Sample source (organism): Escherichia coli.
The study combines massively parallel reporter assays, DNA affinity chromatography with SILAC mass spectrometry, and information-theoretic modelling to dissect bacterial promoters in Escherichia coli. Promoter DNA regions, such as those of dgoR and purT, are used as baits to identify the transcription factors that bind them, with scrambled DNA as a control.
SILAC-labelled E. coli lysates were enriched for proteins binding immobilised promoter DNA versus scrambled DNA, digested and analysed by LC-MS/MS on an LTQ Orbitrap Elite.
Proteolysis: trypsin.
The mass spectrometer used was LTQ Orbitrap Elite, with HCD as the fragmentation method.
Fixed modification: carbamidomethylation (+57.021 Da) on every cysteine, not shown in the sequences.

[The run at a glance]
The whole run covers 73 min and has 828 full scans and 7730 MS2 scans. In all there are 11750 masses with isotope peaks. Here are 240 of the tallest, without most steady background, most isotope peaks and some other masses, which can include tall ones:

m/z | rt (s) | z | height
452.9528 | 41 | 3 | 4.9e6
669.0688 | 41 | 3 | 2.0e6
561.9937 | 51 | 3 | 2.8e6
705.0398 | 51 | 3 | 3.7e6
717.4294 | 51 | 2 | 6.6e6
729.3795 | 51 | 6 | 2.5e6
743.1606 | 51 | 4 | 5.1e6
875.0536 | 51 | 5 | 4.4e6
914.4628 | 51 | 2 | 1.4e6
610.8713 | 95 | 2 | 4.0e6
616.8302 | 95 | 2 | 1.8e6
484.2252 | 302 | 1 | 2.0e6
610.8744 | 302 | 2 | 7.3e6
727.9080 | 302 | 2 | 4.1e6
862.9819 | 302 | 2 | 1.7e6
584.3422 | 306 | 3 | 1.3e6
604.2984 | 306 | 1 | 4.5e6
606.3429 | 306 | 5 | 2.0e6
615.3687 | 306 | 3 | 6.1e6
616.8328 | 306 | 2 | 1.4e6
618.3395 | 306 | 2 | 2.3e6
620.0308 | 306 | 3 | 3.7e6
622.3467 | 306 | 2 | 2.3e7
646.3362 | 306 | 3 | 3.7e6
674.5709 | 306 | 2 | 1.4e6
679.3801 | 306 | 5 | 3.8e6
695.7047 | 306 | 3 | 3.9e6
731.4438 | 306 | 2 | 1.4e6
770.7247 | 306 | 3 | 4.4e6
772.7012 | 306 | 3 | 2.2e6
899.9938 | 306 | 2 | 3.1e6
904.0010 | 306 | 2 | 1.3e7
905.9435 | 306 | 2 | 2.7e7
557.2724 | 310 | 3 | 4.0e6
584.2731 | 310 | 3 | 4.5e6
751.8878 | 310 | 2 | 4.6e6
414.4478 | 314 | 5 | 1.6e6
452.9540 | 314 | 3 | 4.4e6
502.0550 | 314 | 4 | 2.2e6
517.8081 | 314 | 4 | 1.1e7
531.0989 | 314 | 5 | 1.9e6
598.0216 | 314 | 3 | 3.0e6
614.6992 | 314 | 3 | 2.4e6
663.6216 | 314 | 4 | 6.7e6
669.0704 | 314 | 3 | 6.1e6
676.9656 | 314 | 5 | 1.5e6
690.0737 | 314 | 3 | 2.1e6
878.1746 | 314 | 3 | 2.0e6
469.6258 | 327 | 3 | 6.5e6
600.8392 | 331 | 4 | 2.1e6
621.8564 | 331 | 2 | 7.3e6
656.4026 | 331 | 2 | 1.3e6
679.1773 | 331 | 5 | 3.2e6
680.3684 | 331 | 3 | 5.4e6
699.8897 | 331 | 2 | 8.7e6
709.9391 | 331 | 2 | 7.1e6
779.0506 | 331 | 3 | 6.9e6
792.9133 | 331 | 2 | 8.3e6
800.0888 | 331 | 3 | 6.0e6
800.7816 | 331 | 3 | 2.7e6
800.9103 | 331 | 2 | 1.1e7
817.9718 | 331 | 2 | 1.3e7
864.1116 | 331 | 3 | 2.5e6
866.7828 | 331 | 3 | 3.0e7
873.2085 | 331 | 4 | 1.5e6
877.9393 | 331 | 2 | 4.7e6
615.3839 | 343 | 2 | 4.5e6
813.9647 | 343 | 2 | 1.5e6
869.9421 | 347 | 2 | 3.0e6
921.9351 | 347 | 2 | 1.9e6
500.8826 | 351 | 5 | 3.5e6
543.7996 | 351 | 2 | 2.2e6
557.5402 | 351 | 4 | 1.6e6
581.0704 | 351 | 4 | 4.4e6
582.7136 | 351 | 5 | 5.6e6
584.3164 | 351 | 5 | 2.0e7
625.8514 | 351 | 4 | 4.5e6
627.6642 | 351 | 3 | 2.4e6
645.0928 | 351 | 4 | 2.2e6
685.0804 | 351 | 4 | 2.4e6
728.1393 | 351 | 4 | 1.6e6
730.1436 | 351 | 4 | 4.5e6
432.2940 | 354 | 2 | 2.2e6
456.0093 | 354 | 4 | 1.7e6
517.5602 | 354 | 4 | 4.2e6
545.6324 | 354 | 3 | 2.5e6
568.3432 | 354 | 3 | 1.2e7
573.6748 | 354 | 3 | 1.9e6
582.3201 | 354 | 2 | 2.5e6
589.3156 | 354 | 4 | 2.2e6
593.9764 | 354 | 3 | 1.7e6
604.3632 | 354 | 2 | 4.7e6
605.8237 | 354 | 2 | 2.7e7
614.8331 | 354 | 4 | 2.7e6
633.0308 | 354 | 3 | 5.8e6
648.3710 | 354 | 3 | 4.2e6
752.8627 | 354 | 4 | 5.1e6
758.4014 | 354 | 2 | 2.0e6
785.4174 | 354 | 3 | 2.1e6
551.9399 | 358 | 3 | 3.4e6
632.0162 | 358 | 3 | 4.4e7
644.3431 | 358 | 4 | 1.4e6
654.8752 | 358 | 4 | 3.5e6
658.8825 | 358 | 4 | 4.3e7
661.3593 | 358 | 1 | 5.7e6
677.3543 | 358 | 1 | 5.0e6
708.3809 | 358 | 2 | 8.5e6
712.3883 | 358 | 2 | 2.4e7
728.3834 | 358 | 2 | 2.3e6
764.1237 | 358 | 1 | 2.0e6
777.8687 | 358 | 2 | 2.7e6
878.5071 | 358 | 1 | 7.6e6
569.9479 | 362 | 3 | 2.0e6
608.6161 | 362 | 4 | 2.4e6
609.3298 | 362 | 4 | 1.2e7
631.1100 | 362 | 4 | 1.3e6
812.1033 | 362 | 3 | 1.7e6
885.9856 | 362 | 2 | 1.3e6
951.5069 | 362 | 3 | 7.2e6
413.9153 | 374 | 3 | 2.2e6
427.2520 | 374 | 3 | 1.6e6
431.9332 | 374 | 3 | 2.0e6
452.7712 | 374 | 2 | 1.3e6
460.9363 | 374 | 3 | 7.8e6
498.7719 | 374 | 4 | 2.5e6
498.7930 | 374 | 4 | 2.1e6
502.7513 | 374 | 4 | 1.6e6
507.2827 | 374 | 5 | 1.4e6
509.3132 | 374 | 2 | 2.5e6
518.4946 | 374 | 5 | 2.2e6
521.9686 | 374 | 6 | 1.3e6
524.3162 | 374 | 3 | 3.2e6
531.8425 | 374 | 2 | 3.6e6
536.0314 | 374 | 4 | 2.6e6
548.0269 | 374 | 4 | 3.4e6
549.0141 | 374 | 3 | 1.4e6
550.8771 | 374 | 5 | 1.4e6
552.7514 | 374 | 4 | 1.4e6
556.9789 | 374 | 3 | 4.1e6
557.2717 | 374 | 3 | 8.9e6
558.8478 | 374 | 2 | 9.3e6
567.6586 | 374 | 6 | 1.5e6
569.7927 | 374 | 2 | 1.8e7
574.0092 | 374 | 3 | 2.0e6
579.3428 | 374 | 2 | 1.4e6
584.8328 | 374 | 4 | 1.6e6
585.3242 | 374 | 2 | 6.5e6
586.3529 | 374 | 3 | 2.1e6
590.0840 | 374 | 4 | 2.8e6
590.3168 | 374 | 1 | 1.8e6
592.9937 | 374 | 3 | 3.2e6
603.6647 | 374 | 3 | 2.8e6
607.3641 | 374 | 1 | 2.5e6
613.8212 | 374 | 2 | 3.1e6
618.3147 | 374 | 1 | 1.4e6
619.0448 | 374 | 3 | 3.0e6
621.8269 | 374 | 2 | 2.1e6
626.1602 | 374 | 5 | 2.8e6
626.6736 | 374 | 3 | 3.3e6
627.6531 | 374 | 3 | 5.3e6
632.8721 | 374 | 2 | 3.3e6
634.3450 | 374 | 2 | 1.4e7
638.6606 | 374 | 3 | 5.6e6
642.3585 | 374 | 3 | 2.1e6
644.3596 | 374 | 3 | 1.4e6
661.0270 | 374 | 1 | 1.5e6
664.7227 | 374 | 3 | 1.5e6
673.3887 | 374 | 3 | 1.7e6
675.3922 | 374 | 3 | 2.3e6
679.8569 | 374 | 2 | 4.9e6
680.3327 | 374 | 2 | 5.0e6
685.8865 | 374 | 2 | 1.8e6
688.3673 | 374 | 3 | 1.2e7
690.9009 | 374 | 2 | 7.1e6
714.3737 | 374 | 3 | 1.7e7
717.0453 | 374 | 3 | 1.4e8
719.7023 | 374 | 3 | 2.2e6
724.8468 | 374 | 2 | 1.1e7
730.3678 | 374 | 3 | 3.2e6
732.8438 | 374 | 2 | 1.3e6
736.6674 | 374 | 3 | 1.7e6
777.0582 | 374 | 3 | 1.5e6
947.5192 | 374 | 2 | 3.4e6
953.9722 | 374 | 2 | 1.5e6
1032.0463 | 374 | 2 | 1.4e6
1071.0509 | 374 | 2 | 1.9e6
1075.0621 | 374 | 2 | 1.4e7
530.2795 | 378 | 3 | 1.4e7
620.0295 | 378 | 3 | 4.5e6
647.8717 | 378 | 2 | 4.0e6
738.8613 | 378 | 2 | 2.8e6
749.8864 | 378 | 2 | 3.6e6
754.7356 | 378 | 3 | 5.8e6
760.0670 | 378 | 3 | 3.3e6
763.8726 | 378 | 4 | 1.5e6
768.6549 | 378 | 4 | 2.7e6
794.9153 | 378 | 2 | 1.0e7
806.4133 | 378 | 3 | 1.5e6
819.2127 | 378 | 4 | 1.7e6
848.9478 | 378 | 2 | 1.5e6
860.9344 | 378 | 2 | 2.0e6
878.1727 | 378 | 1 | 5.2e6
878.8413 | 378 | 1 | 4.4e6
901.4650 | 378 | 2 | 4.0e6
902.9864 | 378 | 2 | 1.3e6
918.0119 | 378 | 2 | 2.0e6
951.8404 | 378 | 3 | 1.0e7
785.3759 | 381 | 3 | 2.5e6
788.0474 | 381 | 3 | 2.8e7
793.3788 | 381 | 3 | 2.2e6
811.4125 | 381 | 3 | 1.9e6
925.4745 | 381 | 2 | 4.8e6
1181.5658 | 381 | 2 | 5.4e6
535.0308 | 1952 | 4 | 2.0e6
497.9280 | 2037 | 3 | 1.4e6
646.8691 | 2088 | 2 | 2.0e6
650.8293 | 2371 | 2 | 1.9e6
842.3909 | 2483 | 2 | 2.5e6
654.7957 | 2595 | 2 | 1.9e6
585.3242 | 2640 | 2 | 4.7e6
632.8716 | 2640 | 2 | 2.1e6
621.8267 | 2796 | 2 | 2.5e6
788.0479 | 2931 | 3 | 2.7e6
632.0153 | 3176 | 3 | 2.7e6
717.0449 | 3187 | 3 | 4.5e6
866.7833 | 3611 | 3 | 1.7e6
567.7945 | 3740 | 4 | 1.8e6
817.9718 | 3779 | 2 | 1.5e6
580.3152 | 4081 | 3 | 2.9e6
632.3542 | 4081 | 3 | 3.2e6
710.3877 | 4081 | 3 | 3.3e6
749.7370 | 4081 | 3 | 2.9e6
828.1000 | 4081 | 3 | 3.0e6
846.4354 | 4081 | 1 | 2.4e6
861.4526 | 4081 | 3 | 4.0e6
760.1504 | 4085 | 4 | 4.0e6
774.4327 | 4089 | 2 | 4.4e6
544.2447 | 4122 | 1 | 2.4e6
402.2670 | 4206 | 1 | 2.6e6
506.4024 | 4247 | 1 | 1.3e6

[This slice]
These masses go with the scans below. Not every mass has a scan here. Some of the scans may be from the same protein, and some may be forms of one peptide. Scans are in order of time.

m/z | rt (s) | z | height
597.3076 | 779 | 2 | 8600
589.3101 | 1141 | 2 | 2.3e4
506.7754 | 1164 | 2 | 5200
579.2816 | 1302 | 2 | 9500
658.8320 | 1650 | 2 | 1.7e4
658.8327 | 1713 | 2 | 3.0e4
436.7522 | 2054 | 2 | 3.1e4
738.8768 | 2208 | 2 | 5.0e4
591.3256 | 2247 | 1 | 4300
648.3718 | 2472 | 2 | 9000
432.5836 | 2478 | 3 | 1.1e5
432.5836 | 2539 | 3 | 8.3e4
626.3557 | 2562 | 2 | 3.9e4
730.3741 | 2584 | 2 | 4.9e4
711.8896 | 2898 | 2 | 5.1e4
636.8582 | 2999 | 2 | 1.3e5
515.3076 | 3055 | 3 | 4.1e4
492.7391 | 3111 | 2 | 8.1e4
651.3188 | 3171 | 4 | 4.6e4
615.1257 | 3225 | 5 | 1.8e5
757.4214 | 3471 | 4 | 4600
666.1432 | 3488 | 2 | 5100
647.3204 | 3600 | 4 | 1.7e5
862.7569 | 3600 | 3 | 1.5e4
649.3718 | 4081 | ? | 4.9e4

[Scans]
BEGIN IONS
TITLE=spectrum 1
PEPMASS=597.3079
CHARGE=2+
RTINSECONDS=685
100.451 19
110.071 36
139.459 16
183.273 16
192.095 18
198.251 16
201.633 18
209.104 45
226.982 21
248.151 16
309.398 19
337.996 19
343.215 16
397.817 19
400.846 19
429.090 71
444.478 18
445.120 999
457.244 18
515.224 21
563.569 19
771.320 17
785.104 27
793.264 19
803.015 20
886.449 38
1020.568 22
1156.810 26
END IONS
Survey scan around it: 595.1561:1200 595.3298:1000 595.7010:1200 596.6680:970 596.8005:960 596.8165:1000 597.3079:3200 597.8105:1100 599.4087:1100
Fragment assignments: y8 886.449 | b2 209.104 | imm. H 110.071
Match: HAVTEASPM(+15.99)VK(+8.01)
How sure: 30%
Close rivals: none of these 70%
From: Small ribosomal subunit protein bS6 (rpsF, P0A4D1), if the peptide is right

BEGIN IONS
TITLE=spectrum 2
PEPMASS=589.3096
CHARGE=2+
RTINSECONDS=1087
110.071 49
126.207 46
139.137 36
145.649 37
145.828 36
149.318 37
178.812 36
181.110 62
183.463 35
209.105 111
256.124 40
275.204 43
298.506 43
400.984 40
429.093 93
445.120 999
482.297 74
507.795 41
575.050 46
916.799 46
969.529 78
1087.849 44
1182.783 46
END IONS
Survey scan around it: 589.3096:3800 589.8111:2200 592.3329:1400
Fragment assignments: no ion series assigned
Match: unassigned

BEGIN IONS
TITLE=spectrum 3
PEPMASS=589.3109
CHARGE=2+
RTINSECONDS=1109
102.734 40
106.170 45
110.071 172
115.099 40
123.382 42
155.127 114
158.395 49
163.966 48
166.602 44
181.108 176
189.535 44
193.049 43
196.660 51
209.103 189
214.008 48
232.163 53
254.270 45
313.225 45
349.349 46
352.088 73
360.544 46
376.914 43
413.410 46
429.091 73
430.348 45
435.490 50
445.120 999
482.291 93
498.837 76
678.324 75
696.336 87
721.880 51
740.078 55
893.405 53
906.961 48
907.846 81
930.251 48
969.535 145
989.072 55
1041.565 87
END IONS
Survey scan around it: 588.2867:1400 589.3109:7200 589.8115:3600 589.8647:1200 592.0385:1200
Fragment assignments: y1 155.127 | y4 482.291 | y9 969.535 | b2 209.103 | b7 696.336 | b7-H2O 678.324 | a2 181.108 | imm. H 110.071
Match: HAVTEASPMVK(+8.01)
How sure: 30%
Close rivals: none of these 70%
From: Small ribosomal subunit protein bS6 (rpsF, P0A4D1), if the peptide is right

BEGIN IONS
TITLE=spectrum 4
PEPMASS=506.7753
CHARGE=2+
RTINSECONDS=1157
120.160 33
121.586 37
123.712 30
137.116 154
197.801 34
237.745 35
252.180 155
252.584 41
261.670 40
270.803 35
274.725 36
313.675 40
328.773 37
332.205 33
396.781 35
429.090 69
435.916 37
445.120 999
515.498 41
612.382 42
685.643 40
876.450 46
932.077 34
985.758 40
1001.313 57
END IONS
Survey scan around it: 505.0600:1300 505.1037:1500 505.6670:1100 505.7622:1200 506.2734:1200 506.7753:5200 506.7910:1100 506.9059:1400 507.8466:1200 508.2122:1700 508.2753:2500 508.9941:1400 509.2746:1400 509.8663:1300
Fragment assignments: y2 252.180 | y7 876.450 | y1-H2O 137.116
Match: K(+8.01)YENAFPK(+8.01)
How sure: 30%
Close rivals: none of these 70%
From: Sulfate-binding protein (sbp, P0AG78), if the peptide is right

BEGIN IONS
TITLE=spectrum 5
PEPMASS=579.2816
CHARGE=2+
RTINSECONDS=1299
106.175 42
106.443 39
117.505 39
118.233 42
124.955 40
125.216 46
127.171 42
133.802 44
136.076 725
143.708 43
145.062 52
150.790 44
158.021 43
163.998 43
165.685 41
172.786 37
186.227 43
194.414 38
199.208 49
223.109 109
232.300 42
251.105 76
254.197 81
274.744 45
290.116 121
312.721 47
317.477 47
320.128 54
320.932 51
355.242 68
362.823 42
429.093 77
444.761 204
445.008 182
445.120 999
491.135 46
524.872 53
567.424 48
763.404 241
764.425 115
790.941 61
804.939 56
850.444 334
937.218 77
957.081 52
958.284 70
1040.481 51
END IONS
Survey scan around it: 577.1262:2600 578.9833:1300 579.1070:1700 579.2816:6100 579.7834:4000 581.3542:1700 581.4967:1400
Fragment assignments: y2 254.197 | y3 355.242 | y7 763.404 | y8 850.444 | b2 145.062 | b3-H2O 290.116 | imm. Y 136.076
Match: GSYSGSTYTVK(+8.01)
How sure: 99%
From: Murein hydrolase activator NlpD (nlpD, P0ADA3)

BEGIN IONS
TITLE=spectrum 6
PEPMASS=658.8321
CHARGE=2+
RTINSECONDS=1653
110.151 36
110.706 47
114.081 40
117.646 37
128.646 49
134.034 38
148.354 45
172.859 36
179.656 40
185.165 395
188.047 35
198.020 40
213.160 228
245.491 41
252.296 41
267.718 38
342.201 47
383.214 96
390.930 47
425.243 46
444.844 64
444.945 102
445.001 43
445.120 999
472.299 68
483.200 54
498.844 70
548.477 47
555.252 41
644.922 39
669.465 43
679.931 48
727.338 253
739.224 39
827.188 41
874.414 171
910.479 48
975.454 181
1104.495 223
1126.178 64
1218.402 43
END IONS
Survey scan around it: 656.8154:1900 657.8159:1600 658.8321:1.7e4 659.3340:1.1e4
Fragment assignments: y4 383.214 | y8 727.338 | y9 874.414 | y10 975.454 | y11 1104.495 | b2 213.160 | b3 342.201 | b4-H2O 425.243 | a2 185.165
Match: VIETFGASEGGNK(+8.01)
How sure: 90%
From: Murein hydrolase activator NlpD (nlpD, P0ADA3)

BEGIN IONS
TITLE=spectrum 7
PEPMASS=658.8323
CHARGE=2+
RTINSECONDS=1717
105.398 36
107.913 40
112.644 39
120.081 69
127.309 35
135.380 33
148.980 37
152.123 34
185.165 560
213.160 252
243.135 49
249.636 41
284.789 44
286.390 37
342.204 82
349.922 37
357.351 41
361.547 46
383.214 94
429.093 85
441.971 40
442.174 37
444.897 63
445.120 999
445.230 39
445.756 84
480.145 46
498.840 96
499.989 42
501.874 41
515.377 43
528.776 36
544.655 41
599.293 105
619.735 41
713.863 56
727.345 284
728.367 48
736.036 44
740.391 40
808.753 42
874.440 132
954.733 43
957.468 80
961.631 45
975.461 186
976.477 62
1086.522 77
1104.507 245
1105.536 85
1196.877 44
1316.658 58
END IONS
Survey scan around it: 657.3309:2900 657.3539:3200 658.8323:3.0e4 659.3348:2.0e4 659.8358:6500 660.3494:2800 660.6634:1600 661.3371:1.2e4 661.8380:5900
The same precursor as scan 6. The peaks in common include that scan's b2, b3, y4, y8, y10 and y11.
Fragment assignments: y4 383.214 | y6 599.293 | y8 727.345 | y10 975.461 | y11 1104.507 | b2 213.160 | b3 342.204 | y10-H2O 957.468 | a2 185.165 | prec 1316.658 | imm. F 120.081
Match: VIETFGASEGGNK(+8.01)
How sure: 75%
Close rivals: none of these 25%
From: Murein hydrolase activator NlpD (nlpD, P0ADA3), if the peptide is right

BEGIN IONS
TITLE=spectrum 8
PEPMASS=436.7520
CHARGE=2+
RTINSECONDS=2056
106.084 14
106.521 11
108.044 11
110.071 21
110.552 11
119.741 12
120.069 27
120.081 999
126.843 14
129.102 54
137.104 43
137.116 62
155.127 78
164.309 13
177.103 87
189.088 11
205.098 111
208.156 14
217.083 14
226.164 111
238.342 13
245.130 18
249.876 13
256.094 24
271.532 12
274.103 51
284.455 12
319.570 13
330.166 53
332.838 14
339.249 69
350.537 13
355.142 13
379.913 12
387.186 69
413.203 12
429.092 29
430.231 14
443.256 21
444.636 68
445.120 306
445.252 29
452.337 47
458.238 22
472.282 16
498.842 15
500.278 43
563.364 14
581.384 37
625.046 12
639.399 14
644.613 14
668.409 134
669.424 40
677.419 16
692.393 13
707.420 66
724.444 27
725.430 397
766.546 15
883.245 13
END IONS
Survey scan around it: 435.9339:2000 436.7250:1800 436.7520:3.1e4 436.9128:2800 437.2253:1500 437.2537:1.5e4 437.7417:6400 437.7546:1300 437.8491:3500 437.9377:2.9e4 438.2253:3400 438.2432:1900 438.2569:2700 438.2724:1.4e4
Fragment assignments: y1 155.127 | y2 226.164 | y3 339.249 | y4 452.337 | y6 668.409 | y7 725.430 | b2 205.098 | y1-H2O 137.116 | y2-H2O 208.156 | y5-H2O 563.364 | y7-H2O 707.420 | a2 177.103 | int. SE-CO 189.088 | int. SE 217.083 | int. GSE-H2O 256.094 | int. GSE 274.103 | int. SEL 330.166 | int. GSEL 387.186 | imm. F 120.081
Match: FGSELLAK(+8.01)
How sure: 99%
From: Small ribosomal subunit protein uS7 (rpsG, P66607)

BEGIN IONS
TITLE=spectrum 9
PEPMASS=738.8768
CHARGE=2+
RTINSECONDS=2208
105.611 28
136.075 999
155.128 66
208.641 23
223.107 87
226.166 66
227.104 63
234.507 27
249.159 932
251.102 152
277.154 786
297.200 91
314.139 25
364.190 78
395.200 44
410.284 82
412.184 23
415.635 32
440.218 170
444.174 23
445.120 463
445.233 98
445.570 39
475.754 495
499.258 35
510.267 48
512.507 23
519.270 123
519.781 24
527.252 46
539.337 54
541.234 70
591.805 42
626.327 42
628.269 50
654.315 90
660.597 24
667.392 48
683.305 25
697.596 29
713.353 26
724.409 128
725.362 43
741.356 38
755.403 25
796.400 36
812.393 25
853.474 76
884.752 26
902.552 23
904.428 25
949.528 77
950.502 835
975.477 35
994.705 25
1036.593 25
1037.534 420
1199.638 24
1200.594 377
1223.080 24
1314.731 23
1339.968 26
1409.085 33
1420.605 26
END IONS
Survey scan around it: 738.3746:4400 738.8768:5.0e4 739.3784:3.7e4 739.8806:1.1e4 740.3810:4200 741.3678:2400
Fragment assignments: y1 155.128 | y2 226.166 | y3 297.200 | y4 410.284 | y6 667.392 | y7 724.409 | y9 950.502 | y9(2+) 475.754 | y10 1037.534 | y10(2+) 519.270 | y11 1200.594 | b2 277.154 | b3 440.218 | b4 527.252 | y10-H2O(2+) 510.267 | y11-H2O(2+) 591.805 | a2 249.159 | a4 499.258 | int. YS-CO 223.107 | int. PE 227.104 | int. YS 251.102 | int. PEGQ 412.184 | int. EGQE 444.174 | imm. Y 136.075
Match: YLYSPEGQEIAAK(+8.01)
How sure: 99%
From: Sulfate-binding protein (sbp, P0AG78)

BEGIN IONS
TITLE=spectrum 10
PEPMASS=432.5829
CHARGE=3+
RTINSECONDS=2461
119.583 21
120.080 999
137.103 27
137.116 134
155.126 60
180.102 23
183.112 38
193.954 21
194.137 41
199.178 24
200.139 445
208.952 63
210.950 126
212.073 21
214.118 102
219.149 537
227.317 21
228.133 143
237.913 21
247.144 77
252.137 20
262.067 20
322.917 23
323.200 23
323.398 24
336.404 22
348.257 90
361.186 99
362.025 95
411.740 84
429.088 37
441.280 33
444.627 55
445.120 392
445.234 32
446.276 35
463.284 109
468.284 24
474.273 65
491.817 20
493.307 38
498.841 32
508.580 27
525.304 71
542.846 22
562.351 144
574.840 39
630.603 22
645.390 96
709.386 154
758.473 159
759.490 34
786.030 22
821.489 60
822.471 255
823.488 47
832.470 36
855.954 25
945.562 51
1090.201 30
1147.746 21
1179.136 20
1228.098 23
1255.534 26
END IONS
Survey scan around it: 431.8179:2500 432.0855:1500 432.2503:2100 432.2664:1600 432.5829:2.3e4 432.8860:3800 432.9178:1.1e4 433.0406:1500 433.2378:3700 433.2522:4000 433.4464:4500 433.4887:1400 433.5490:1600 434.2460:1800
Fragment assignments: y1 155.126 | y3 348.257 | y4 463.284 | y5 562.351 | y6 709.386 | y7 822.471 | y7(2+) 411.740 | y8(2+) 468.284 | y9(2+) 525.304 | y10(2+) 574.840 | b2 247.144 | b3 361.186 | b4 474.273 | y1-H2O 137.116 | y6-CH4SO 645.390 | y7-CH4SO 758.473 | y9-CH4SO(2+) 493.307 | a2 219.149 | a4 446.276 | int. GK(+8.01) 194.137 | int. NI-CO 200.139 | int. VN 214.118 | int. NI 228.133 | imm. F 120.080
Match: FVNILM(+15.99)VDGK(+8.01)K(+8.01)
How sure: 99%
From: Small ribosomal subunit protein uS7 (rpsG, P66607)

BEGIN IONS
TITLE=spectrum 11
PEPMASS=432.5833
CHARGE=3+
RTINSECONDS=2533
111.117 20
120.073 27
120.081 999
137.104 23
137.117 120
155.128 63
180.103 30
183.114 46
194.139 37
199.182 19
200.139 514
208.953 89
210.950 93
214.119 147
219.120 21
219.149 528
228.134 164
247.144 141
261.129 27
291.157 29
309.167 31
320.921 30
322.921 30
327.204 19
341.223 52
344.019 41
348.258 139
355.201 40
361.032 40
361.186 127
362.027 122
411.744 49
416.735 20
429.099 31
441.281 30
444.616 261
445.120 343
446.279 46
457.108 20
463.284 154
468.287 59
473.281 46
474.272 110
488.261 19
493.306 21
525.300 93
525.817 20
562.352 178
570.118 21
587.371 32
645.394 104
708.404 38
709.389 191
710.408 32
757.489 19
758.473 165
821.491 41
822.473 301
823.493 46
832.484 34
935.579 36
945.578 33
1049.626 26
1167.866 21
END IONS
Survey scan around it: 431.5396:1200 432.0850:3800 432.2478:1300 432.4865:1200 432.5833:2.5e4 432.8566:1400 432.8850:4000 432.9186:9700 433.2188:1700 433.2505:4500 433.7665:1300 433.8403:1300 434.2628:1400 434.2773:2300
Same precursor as scan 10. Recurring here: that scan's y3, y4, y5, y6, y7, y7(2+), y8(2+) and y9(2+).
Fragment assignments: y1 155.128 | y3 348.258 | y4 463.284 | y5 562.352 | y6 709.389 | y6(2+) 355.201 | y7 822.473 | y7(2+) 411.744 | y8(2+) 468.287 | y9(2+) 525.300 | b2 247.144 | b3 361.186 | b4 474.272 | y1-H2O 137.117 | y6-CH4SO 645.394 | y7-CH4SO 758.473 | y9-CH4SO(2+) 493.306 | a2 219.149 | a4 446.279 | int. GK(+8.01) 194.139 | int. NI-CO 200.139 | int. VN 214.119 | int. NI 228.134 | int. LM(+15.99) 261.129 | int. DGK(+8.01) 309.167 | int. VNI 327.204 | int. ILM(+15.99)V 473.281 | imm. F 120.081
Match: FVNILM(+15.99)VDGK(+8.01)K(+8.01)
How sure: 99%
From: Small ribosomal subunit protein uS7 (rpsG, P66607)

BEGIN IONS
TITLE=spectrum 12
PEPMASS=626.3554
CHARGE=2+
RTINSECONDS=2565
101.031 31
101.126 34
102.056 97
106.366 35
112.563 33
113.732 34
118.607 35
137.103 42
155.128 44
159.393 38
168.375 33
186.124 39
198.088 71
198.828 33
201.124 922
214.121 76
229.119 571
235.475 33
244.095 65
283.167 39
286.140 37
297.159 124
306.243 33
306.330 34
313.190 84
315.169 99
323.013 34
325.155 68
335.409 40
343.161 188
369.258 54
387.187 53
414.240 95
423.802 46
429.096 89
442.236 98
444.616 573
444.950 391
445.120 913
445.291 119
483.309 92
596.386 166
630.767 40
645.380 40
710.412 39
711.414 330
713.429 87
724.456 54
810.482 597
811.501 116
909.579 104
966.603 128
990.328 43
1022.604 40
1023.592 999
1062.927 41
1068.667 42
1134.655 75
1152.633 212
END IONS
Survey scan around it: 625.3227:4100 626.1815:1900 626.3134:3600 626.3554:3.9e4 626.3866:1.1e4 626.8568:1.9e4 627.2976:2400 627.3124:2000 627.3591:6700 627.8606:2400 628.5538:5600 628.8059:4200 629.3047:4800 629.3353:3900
Fragment assignments: y1 155.128 | y3 369.258 | y5 596.386 | y6 711.414 | y7 810.482 | y10 1023.592 | y11 1152.633 | b2 229.119 | b3 286.140 | b4 343.161 | b5 442.236 | b4-H2O 325.155 | a2 201.124 | a4 315.169 | int. GGV 214.121 | int. EGG 244.095 | int. GGVV 313.190 | imm. E 102.056
Match: VEGGVVDLNTLK(+8.01)
How sure: 99%
From: Large ribosomal subunit protein uL15 (rplO, P66072)

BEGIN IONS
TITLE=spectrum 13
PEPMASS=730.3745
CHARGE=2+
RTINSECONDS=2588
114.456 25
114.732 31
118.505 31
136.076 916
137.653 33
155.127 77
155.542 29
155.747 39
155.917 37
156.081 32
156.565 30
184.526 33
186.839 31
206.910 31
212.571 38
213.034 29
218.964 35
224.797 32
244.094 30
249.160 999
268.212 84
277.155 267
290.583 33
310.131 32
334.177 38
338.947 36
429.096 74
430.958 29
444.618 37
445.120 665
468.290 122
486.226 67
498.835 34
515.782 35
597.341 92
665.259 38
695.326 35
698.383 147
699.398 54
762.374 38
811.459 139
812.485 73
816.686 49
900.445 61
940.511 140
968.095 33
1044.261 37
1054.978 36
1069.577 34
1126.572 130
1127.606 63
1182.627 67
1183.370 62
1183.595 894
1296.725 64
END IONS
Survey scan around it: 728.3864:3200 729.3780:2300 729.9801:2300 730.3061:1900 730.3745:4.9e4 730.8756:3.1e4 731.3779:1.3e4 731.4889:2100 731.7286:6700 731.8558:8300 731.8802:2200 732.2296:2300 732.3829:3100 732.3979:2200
Fragment assignments: y1 155.127 | y2 268.212 | y4 468.290 | y5 597.341 | y6 698.383 | y7 811.459 | y8 940.511 | y10 1126.572 | y11 1183.595 | b2 277.155 | b3 334.177 | b7 762.374 | a2 249.160 | int. GGE 244.094 | imm. Y 136.076
Match: YLGGEELTEAEIK(+8.01)
How sure: 99%
From: Elongation factor G (fusA, P0A6N0)

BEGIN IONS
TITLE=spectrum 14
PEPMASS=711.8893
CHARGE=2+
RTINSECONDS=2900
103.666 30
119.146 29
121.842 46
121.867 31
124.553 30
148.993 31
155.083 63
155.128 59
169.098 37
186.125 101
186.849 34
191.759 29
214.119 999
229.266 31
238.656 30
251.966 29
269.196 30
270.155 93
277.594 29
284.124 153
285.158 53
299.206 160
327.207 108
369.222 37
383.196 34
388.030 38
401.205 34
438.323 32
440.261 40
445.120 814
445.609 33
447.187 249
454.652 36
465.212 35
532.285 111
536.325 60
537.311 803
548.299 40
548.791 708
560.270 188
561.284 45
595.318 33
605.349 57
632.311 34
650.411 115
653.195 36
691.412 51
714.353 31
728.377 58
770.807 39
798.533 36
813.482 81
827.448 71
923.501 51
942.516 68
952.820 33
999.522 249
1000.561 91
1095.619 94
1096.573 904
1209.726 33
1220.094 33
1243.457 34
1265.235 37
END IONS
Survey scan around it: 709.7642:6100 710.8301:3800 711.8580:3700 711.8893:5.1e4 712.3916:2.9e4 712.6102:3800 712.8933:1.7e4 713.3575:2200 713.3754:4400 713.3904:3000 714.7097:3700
Fragment assignments: y1 155.128 | y2 270.155 | y3 369.222 | y4 440.261 | y5 537.311 | y8 942.516 | y9 999.522 | y10 1096.573 | y10(2+) 548.791 | b3 214.119 | b4 327.207 | a3 186.125 | a4 299.206 | int. PG 155.083 | int. PA 169.098 | int. PGE 284.124 | int. PGEY 447.187 | int. PGEYI 560.270
Match: GGVIPGEYIPAVDK(+8.01)
How sure: 99%
From: Elongation factor G (fusA, P0A6N0)

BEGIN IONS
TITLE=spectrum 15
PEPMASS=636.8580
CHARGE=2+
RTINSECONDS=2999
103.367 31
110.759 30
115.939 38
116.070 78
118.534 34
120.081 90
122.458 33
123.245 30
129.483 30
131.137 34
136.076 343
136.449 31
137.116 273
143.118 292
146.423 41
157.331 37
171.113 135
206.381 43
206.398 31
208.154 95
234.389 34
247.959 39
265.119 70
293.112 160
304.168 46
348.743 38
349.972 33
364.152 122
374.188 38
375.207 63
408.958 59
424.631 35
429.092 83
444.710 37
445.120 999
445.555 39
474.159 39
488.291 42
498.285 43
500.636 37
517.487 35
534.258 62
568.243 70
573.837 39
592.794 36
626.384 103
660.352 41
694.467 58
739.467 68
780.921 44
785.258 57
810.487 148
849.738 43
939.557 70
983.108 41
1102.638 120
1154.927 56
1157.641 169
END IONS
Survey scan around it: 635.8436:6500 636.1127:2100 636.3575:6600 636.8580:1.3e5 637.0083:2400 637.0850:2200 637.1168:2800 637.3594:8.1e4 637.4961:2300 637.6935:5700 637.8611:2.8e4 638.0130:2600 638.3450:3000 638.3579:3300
Fragment assignments: y1 116.070 | y6 626.384 | y7 739.467 | y8 810.487 | y9 939.557 | b2 171.113 | b5 534.258 | b11 1157.641 | a2 143.118 | int. GFV 304.168 | int. YEA 364.152 | imm. F 120.081 | imm. Y 136.076
Match: AVYEAIGFVAK(+8.01)P
How sure: 99%
From: Tryptophan--tRNA ligase (trpS, P67589)

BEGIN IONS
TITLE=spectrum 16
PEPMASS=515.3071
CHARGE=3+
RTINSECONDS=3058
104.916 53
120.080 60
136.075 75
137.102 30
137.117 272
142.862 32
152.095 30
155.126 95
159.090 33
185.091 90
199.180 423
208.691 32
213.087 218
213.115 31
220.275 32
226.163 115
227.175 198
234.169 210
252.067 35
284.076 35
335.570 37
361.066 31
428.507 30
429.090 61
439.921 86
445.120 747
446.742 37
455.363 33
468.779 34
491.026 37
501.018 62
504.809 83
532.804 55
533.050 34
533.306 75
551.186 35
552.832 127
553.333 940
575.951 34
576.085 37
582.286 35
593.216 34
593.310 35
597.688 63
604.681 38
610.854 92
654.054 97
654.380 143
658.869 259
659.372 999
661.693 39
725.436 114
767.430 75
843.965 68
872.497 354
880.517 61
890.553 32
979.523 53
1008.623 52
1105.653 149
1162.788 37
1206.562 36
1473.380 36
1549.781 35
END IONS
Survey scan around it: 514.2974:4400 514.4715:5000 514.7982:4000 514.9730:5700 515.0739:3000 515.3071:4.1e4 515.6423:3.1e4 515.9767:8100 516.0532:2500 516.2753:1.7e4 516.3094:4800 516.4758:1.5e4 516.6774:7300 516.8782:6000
Compared with scan 8, this peptide measures about 671.41 Da heavier. The peaks in common include that scan's y1, y2 and y7.
Fragment assignments: y1 155.126 | y2 226.163 | y7 725.436 | y8 872.497 | y9 1008.623 | y9(2+) 504.809 | y10 1105.653 | y10(2+) 553.333 | y11(2+) 610.854 | y12(2+) 659.372 | y12(3+) 439.921 | b2 227.175 | y1-H2O 137.117 | a2 199.180 | int. PD-CO 185.091 | int. PD 213.087 | int. PK(+8.01) 234.169 | imm. F 120.080
Match: ILPDPK(+8.01)FGSELLAK(+8.01)
How sure: 99%
From: Small ribosomal subunit protein uS7 (rpsG, P66607)

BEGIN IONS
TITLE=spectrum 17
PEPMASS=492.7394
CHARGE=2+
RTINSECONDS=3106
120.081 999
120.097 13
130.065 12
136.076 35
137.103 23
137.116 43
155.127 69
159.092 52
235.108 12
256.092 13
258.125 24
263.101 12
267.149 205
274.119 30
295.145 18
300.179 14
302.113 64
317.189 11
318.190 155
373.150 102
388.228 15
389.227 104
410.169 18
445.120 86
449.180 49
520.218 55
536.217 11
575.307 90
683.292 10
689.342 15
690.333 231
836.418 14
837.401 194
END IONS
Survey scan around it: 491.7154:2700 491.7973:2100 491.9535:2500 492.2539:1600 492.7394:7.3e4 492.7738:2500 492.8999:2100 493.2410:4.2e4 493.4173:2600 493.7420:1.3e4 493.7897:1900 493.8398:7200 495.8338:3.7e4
Fragment assignments: y1 155.127 | y2 318.190 | y3 389.227 | y4 575.307 | y5 690.333 | y6 837.401 | b2 295.145 | b3 410.169 | y1-H2O 137.116 | y2-H2O 300.179 | a2 267.149 | int. AY 235.108 | int. WA 258.125 | int. FD 263.101 | int. DW-CO 274.119 | int. DW 302.113 | int. DWA 373.150 | int. FDW 449.180 | int. FDWA 520.218 | int. DWAY 536.217 | imm. F 120.081 | imm. Y 136.076 | imm. W 159.092
Match: FFDWAYK(+8.01)
How sure: 99%
From: Phosphate-binding protein PstS (pstS, P0AG82)

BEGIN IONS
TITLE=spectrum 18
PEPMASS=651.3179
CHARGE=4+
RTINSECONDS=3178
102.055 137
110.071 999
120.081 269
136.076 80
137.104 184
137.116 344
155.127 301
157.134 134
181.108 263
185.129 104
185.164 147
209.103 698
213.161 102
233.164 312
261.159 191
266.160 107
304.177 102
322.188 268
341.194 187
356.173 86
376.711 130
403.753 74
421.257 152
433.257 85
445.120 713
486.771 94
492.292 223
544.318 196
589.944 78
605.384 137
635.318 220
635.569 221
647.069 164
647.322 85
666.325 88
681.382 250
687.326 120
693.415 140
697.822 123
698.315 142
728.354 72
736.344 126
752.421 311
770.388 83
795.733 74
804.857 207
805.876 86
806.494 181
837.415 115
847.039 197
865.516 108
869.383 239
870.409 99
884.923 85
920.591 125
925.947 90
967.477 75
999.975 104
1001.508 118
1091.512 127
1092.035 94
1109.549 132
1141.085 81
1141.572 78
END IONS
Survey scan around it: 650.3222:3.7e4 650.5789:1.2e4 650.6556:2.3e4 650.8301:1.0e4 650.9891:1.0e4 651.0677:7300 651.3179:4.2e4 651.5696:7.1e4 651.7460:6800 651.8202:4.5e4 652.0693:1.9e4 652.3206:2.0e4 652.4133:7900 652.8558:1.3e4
Fragment assignments: y1 155.127 | y4 544.318 | y5 681.382 | y5(2+) 341.194 | y6 752.421 | y6(2+) 376.711 | y7 865.516 | y7(2+) 433.257 | y14(3+) 589.944 | y18(2+) 1091.512 | b2 209.103 | b3 322.188 | b4 421.257 | b5 492.292 | b6 605.384 | b9(2+) 486.771 | b12(2+) 697.822 | b14(2+) 804.857 | b15(2+) 869.383 | y1-H2O 137.116 | y2-H2O 266.160 | b3-H2O 304.177 | a2 181.108 | prec-CH4SO(4+) 635.318 | prec-NH3(4+) 647.069 | int. AI-CO 157.134 | int. AI 185.129 | int. IV-CO 185.164 | int. IV 213.161 | int. FI-CO 233.164 | int. FI 261.159 | int. AHF 356.173 | imm. E 102.055 | imm. H 110.071 | imm. F 120.081 | prec-CH4SO(4+)+i 635.569 | prec-NH3(4+)+i 647.322
Match: HAIVAITEHM(+15.99)CDVDELAHFIEK(+8.01)
How sure: 99%
From: ATP-dependent 6-phosphofructokinase isozyme 1 (pfkA, P0A797)

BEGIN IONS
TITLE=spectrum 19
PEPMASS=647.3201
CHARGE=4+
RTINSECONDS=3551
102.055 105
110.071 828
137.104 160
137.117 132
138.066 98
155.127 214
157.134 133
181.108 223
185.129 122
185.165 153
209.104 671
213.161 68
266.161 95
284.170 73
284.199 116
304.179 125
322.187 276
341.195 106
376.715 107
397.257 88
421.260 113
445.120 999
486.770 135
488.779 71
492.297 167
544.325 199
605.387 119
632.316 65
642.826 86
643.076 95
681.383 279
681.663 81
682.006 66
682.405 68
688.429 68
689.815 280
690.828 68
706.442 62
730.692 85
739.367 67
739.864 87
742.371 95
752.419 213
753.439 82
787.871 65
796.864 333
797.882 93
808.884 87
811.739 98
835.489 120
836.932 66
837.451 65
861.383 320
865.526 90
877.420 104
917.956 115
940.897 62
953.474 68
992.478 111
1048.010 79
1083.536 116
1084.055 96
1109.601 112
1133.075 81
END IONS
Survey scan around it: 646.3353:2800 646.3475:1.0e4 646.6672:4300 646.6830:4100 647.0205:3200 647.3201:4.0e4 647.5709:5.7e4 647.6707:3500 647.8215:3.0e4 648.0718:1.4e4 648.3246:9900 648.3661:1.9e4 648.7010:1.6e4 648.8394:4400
Against scan 18, the neutral mass is about 15.99 Da lighter. Shared peaks include that scan's b6, b9(2+), y1, y4, y5, y5(2+), y6 and y6(2+). Moved by the same mass, divided by the ion's charge: that scan's b12(2+) to 689.815, b14(2+) to 796.864, b15(2+) to 861.383.
Fragment assignments: y1 155.127 | y2 284.170 | y3 397.257 | y4 544.325 | y5 681.383 | y5(2+) 341.195 | y6 752.419 | y6(2+) 376.715 | y17(2+) 1048.010 | b2 209.104 | b3 322.187 | b4 421.260 | b5 492.297 | b6 605.387 | b9(2+) 486.770 | b12(2+) 689.815 | b14(2+) 796.864 | b15(2+) 861.383 | b18(3+) 681.663 | y1-H2O 137.117 | y2-H2O 266.161 | y8-H2O(2+) 488.779 | b3-H2O 304.179 | b14-H2O(2+) 787.871 | a2 181.108 | prec-H2O(4+) 642.826 | int. AI-CO 157.134 | int. AI 185.129 | int. IV-CO 185.165 | int. IV 213.161 | int. AIV 284.199 | imm. E 102.055 | imm. H 110.071 | prec-H2O(4+)+i 643.076
Match: HAIVAITEHMCDVDELAHFIEK(+8.01)
How sure: 99%
From: ATP-dependent 6-phosphofructokinase isozyme 1 (pfkA, P0A797)

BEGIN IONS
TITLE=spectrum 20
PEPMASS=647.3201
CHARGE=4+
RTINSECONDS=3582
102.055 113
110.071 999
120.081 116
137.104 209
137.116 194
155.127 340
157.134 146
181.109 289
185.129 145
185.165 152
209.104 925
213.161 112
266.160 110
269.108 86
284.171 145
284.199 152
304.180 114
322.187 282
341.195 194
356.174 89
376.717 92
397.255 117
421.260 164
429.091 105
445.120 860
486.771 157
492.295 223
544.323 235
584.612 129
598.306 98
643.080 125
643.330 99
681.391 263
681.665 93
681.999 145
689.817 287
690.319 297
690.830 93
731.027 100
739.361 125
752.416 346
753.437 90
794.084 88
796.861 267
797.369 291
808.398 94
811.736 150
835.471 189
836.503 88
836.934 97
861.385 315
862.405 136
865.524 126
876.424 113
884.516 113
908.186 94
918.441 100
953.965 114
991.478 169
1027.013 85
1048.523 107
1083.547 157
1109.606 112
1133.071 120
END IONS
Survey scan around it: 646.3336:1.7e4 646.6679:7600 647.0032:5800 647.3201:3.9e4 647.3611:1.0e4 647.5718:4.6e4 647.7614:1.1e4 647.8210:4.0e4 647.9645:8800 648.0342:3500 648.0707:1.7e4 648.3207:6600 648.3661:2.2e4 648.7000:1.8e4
Same precursor as scan 19. The peaks in common include that scan's y1, y2, y3, y4, y5, y5(2+), y6 and y6(2+).
Fragment assignments: y1 155.127 | y2 284.171 | y3 397.255 | y4 544.323 | y5 681.391 | y5(2+) 341.195 | y6 752.416 | y6(2+) 376.717 | y14(3+) 584.612 | b2 209.104 | b3 322.187 | b4 421.260 | b5 492.295 | b8 835.471 | b9(2+) 486.771 | b12(2+) 689.817 | b13(2+) 739.361 | b14(2+) 796.861 | b15(2+) 861.385 | b18(3+) 681.665 | y1-H2O 137.116 | y2-H2O 266.160 | b3-H2O 304.180 | a2 181.109 | int. AI-CO 157.134 | int. AI 185.129 | int. IV-CO 185.165 | int. IV 213.161 | int. HM 269.108 | int. AIV 284.199 | int. AHF 356.174 | imm. E 102.055 | imm. H 110.071 | imm. F 120.081 | b18(3+)+i 681.999 | b12(2+)+i 690.319 | b14(2+)+i 797.369
Match: HAIVAITEHMCDVDELAHFIEK(+8.01)
How sure: 99%
From: ATP-dependent 6-phosphofructokinase isozyme 1 (pfkA, P0A797)

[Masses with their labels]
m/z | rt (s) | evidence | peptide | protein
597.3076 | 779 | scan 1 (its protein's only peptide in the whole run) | HAVTEASPM(+15.99)VK(+8.01) (only a guess) | rpsF, if the peptide is right (rests on one peptide)
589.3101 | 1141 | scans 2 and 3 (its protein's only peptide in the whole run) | HAVTEASPMVK(+8.01) (only a guess) | rpsF, if the peptide is right (rests on one peptide)
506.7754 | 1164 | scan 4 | K(+8.01)YENAFPK(+8.01) (only a guess) | sbp, if the peptide is right
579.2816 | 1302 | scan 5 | GSYSGSTYTVK(+8.01) | nlpD
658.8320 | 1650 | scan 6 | VIETFGASEGGNK(+8.01) | nlpD
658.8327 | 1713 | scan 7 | VIETFGASEGGNK(+8.01) (uncertain) | nlpD, if the peptide is right
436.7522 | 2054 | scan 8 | FGSELLAK(+8.01) | rpsG
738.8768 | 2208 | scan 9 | YLYSPEGQEIAAK(+8.01) | sbp
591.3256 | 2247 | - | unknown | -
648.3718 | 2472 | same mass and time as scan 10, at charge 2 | FVNILM(+15.99)VDGK(+8.01)K(+8.01) | rpsG
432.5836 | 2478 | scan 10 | FVNILM(+15.99)VDGK(+8.01)K(+8.01) | rpsG
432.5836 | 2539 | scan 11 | FVNILM(+15.99)VDGK(+8.01)K(+8.01) | rpsG
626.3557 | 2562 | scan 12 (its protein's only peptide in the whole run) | VEGGVVDLNTLK(+8.01) | rplO (rests on one peptide)
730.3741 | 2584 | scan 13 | YLGGEELTEAEIK(+8.01) | fusA
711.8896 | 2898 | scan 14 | GGVIPGEYIPAVDK(+8.01) | fusA
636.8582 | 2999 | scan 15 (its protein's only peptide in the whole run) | AVYEAIGFVAK(+8.01)P | trpS (rests on one peptide)
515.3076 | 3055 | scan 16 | ILPDPK(+8.01)FGSELLAK(+8.01) | rpsG
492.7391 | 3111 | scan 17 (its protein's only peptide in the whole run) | FFDWAYK(+8.01) | pstS (rests on one peptide)
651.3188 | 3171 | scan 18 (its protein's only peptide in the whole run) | HAIVAITEHM(+15.99)CDVDELAHFIEK(+8.01) | pfkA (rests on one peptide)
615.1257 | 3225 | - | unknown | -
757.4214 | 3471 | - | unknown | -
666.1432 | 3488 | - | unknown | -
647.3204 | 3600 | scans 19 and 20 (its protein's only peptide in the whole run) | HAIVAITEHMCDVDELAHFIEK(+8.01) | pfkA (rests on one peptide)
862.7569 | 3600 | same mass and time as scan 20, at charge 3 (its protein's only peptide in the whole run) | HAIVAITEHMCDVDELAHFIEK(+8.01) | pfkA (rests on one peptide)
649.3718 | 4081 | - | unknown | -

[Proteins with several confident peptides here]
- Scans 5 and 6: 2 peptides of Murein hydrolase activator NlpD (nlpD, P0ADA3). These scans cover residues 116-126 and 268-280 of its 379 residues. Scan 7 may belong here too.
- Scans 8, 10, 11 and 16: 3 peptides of Small ribosomal subunit protein uS7 (rpsG, P66607). These scans cover residues 12-36 of its 156 residues.
- Scans 13 and 14: 2 peptides of Elongation factor G (fusA, P0A6N0). These scans cover residues 237-249 and 542-555 of its 704 residues.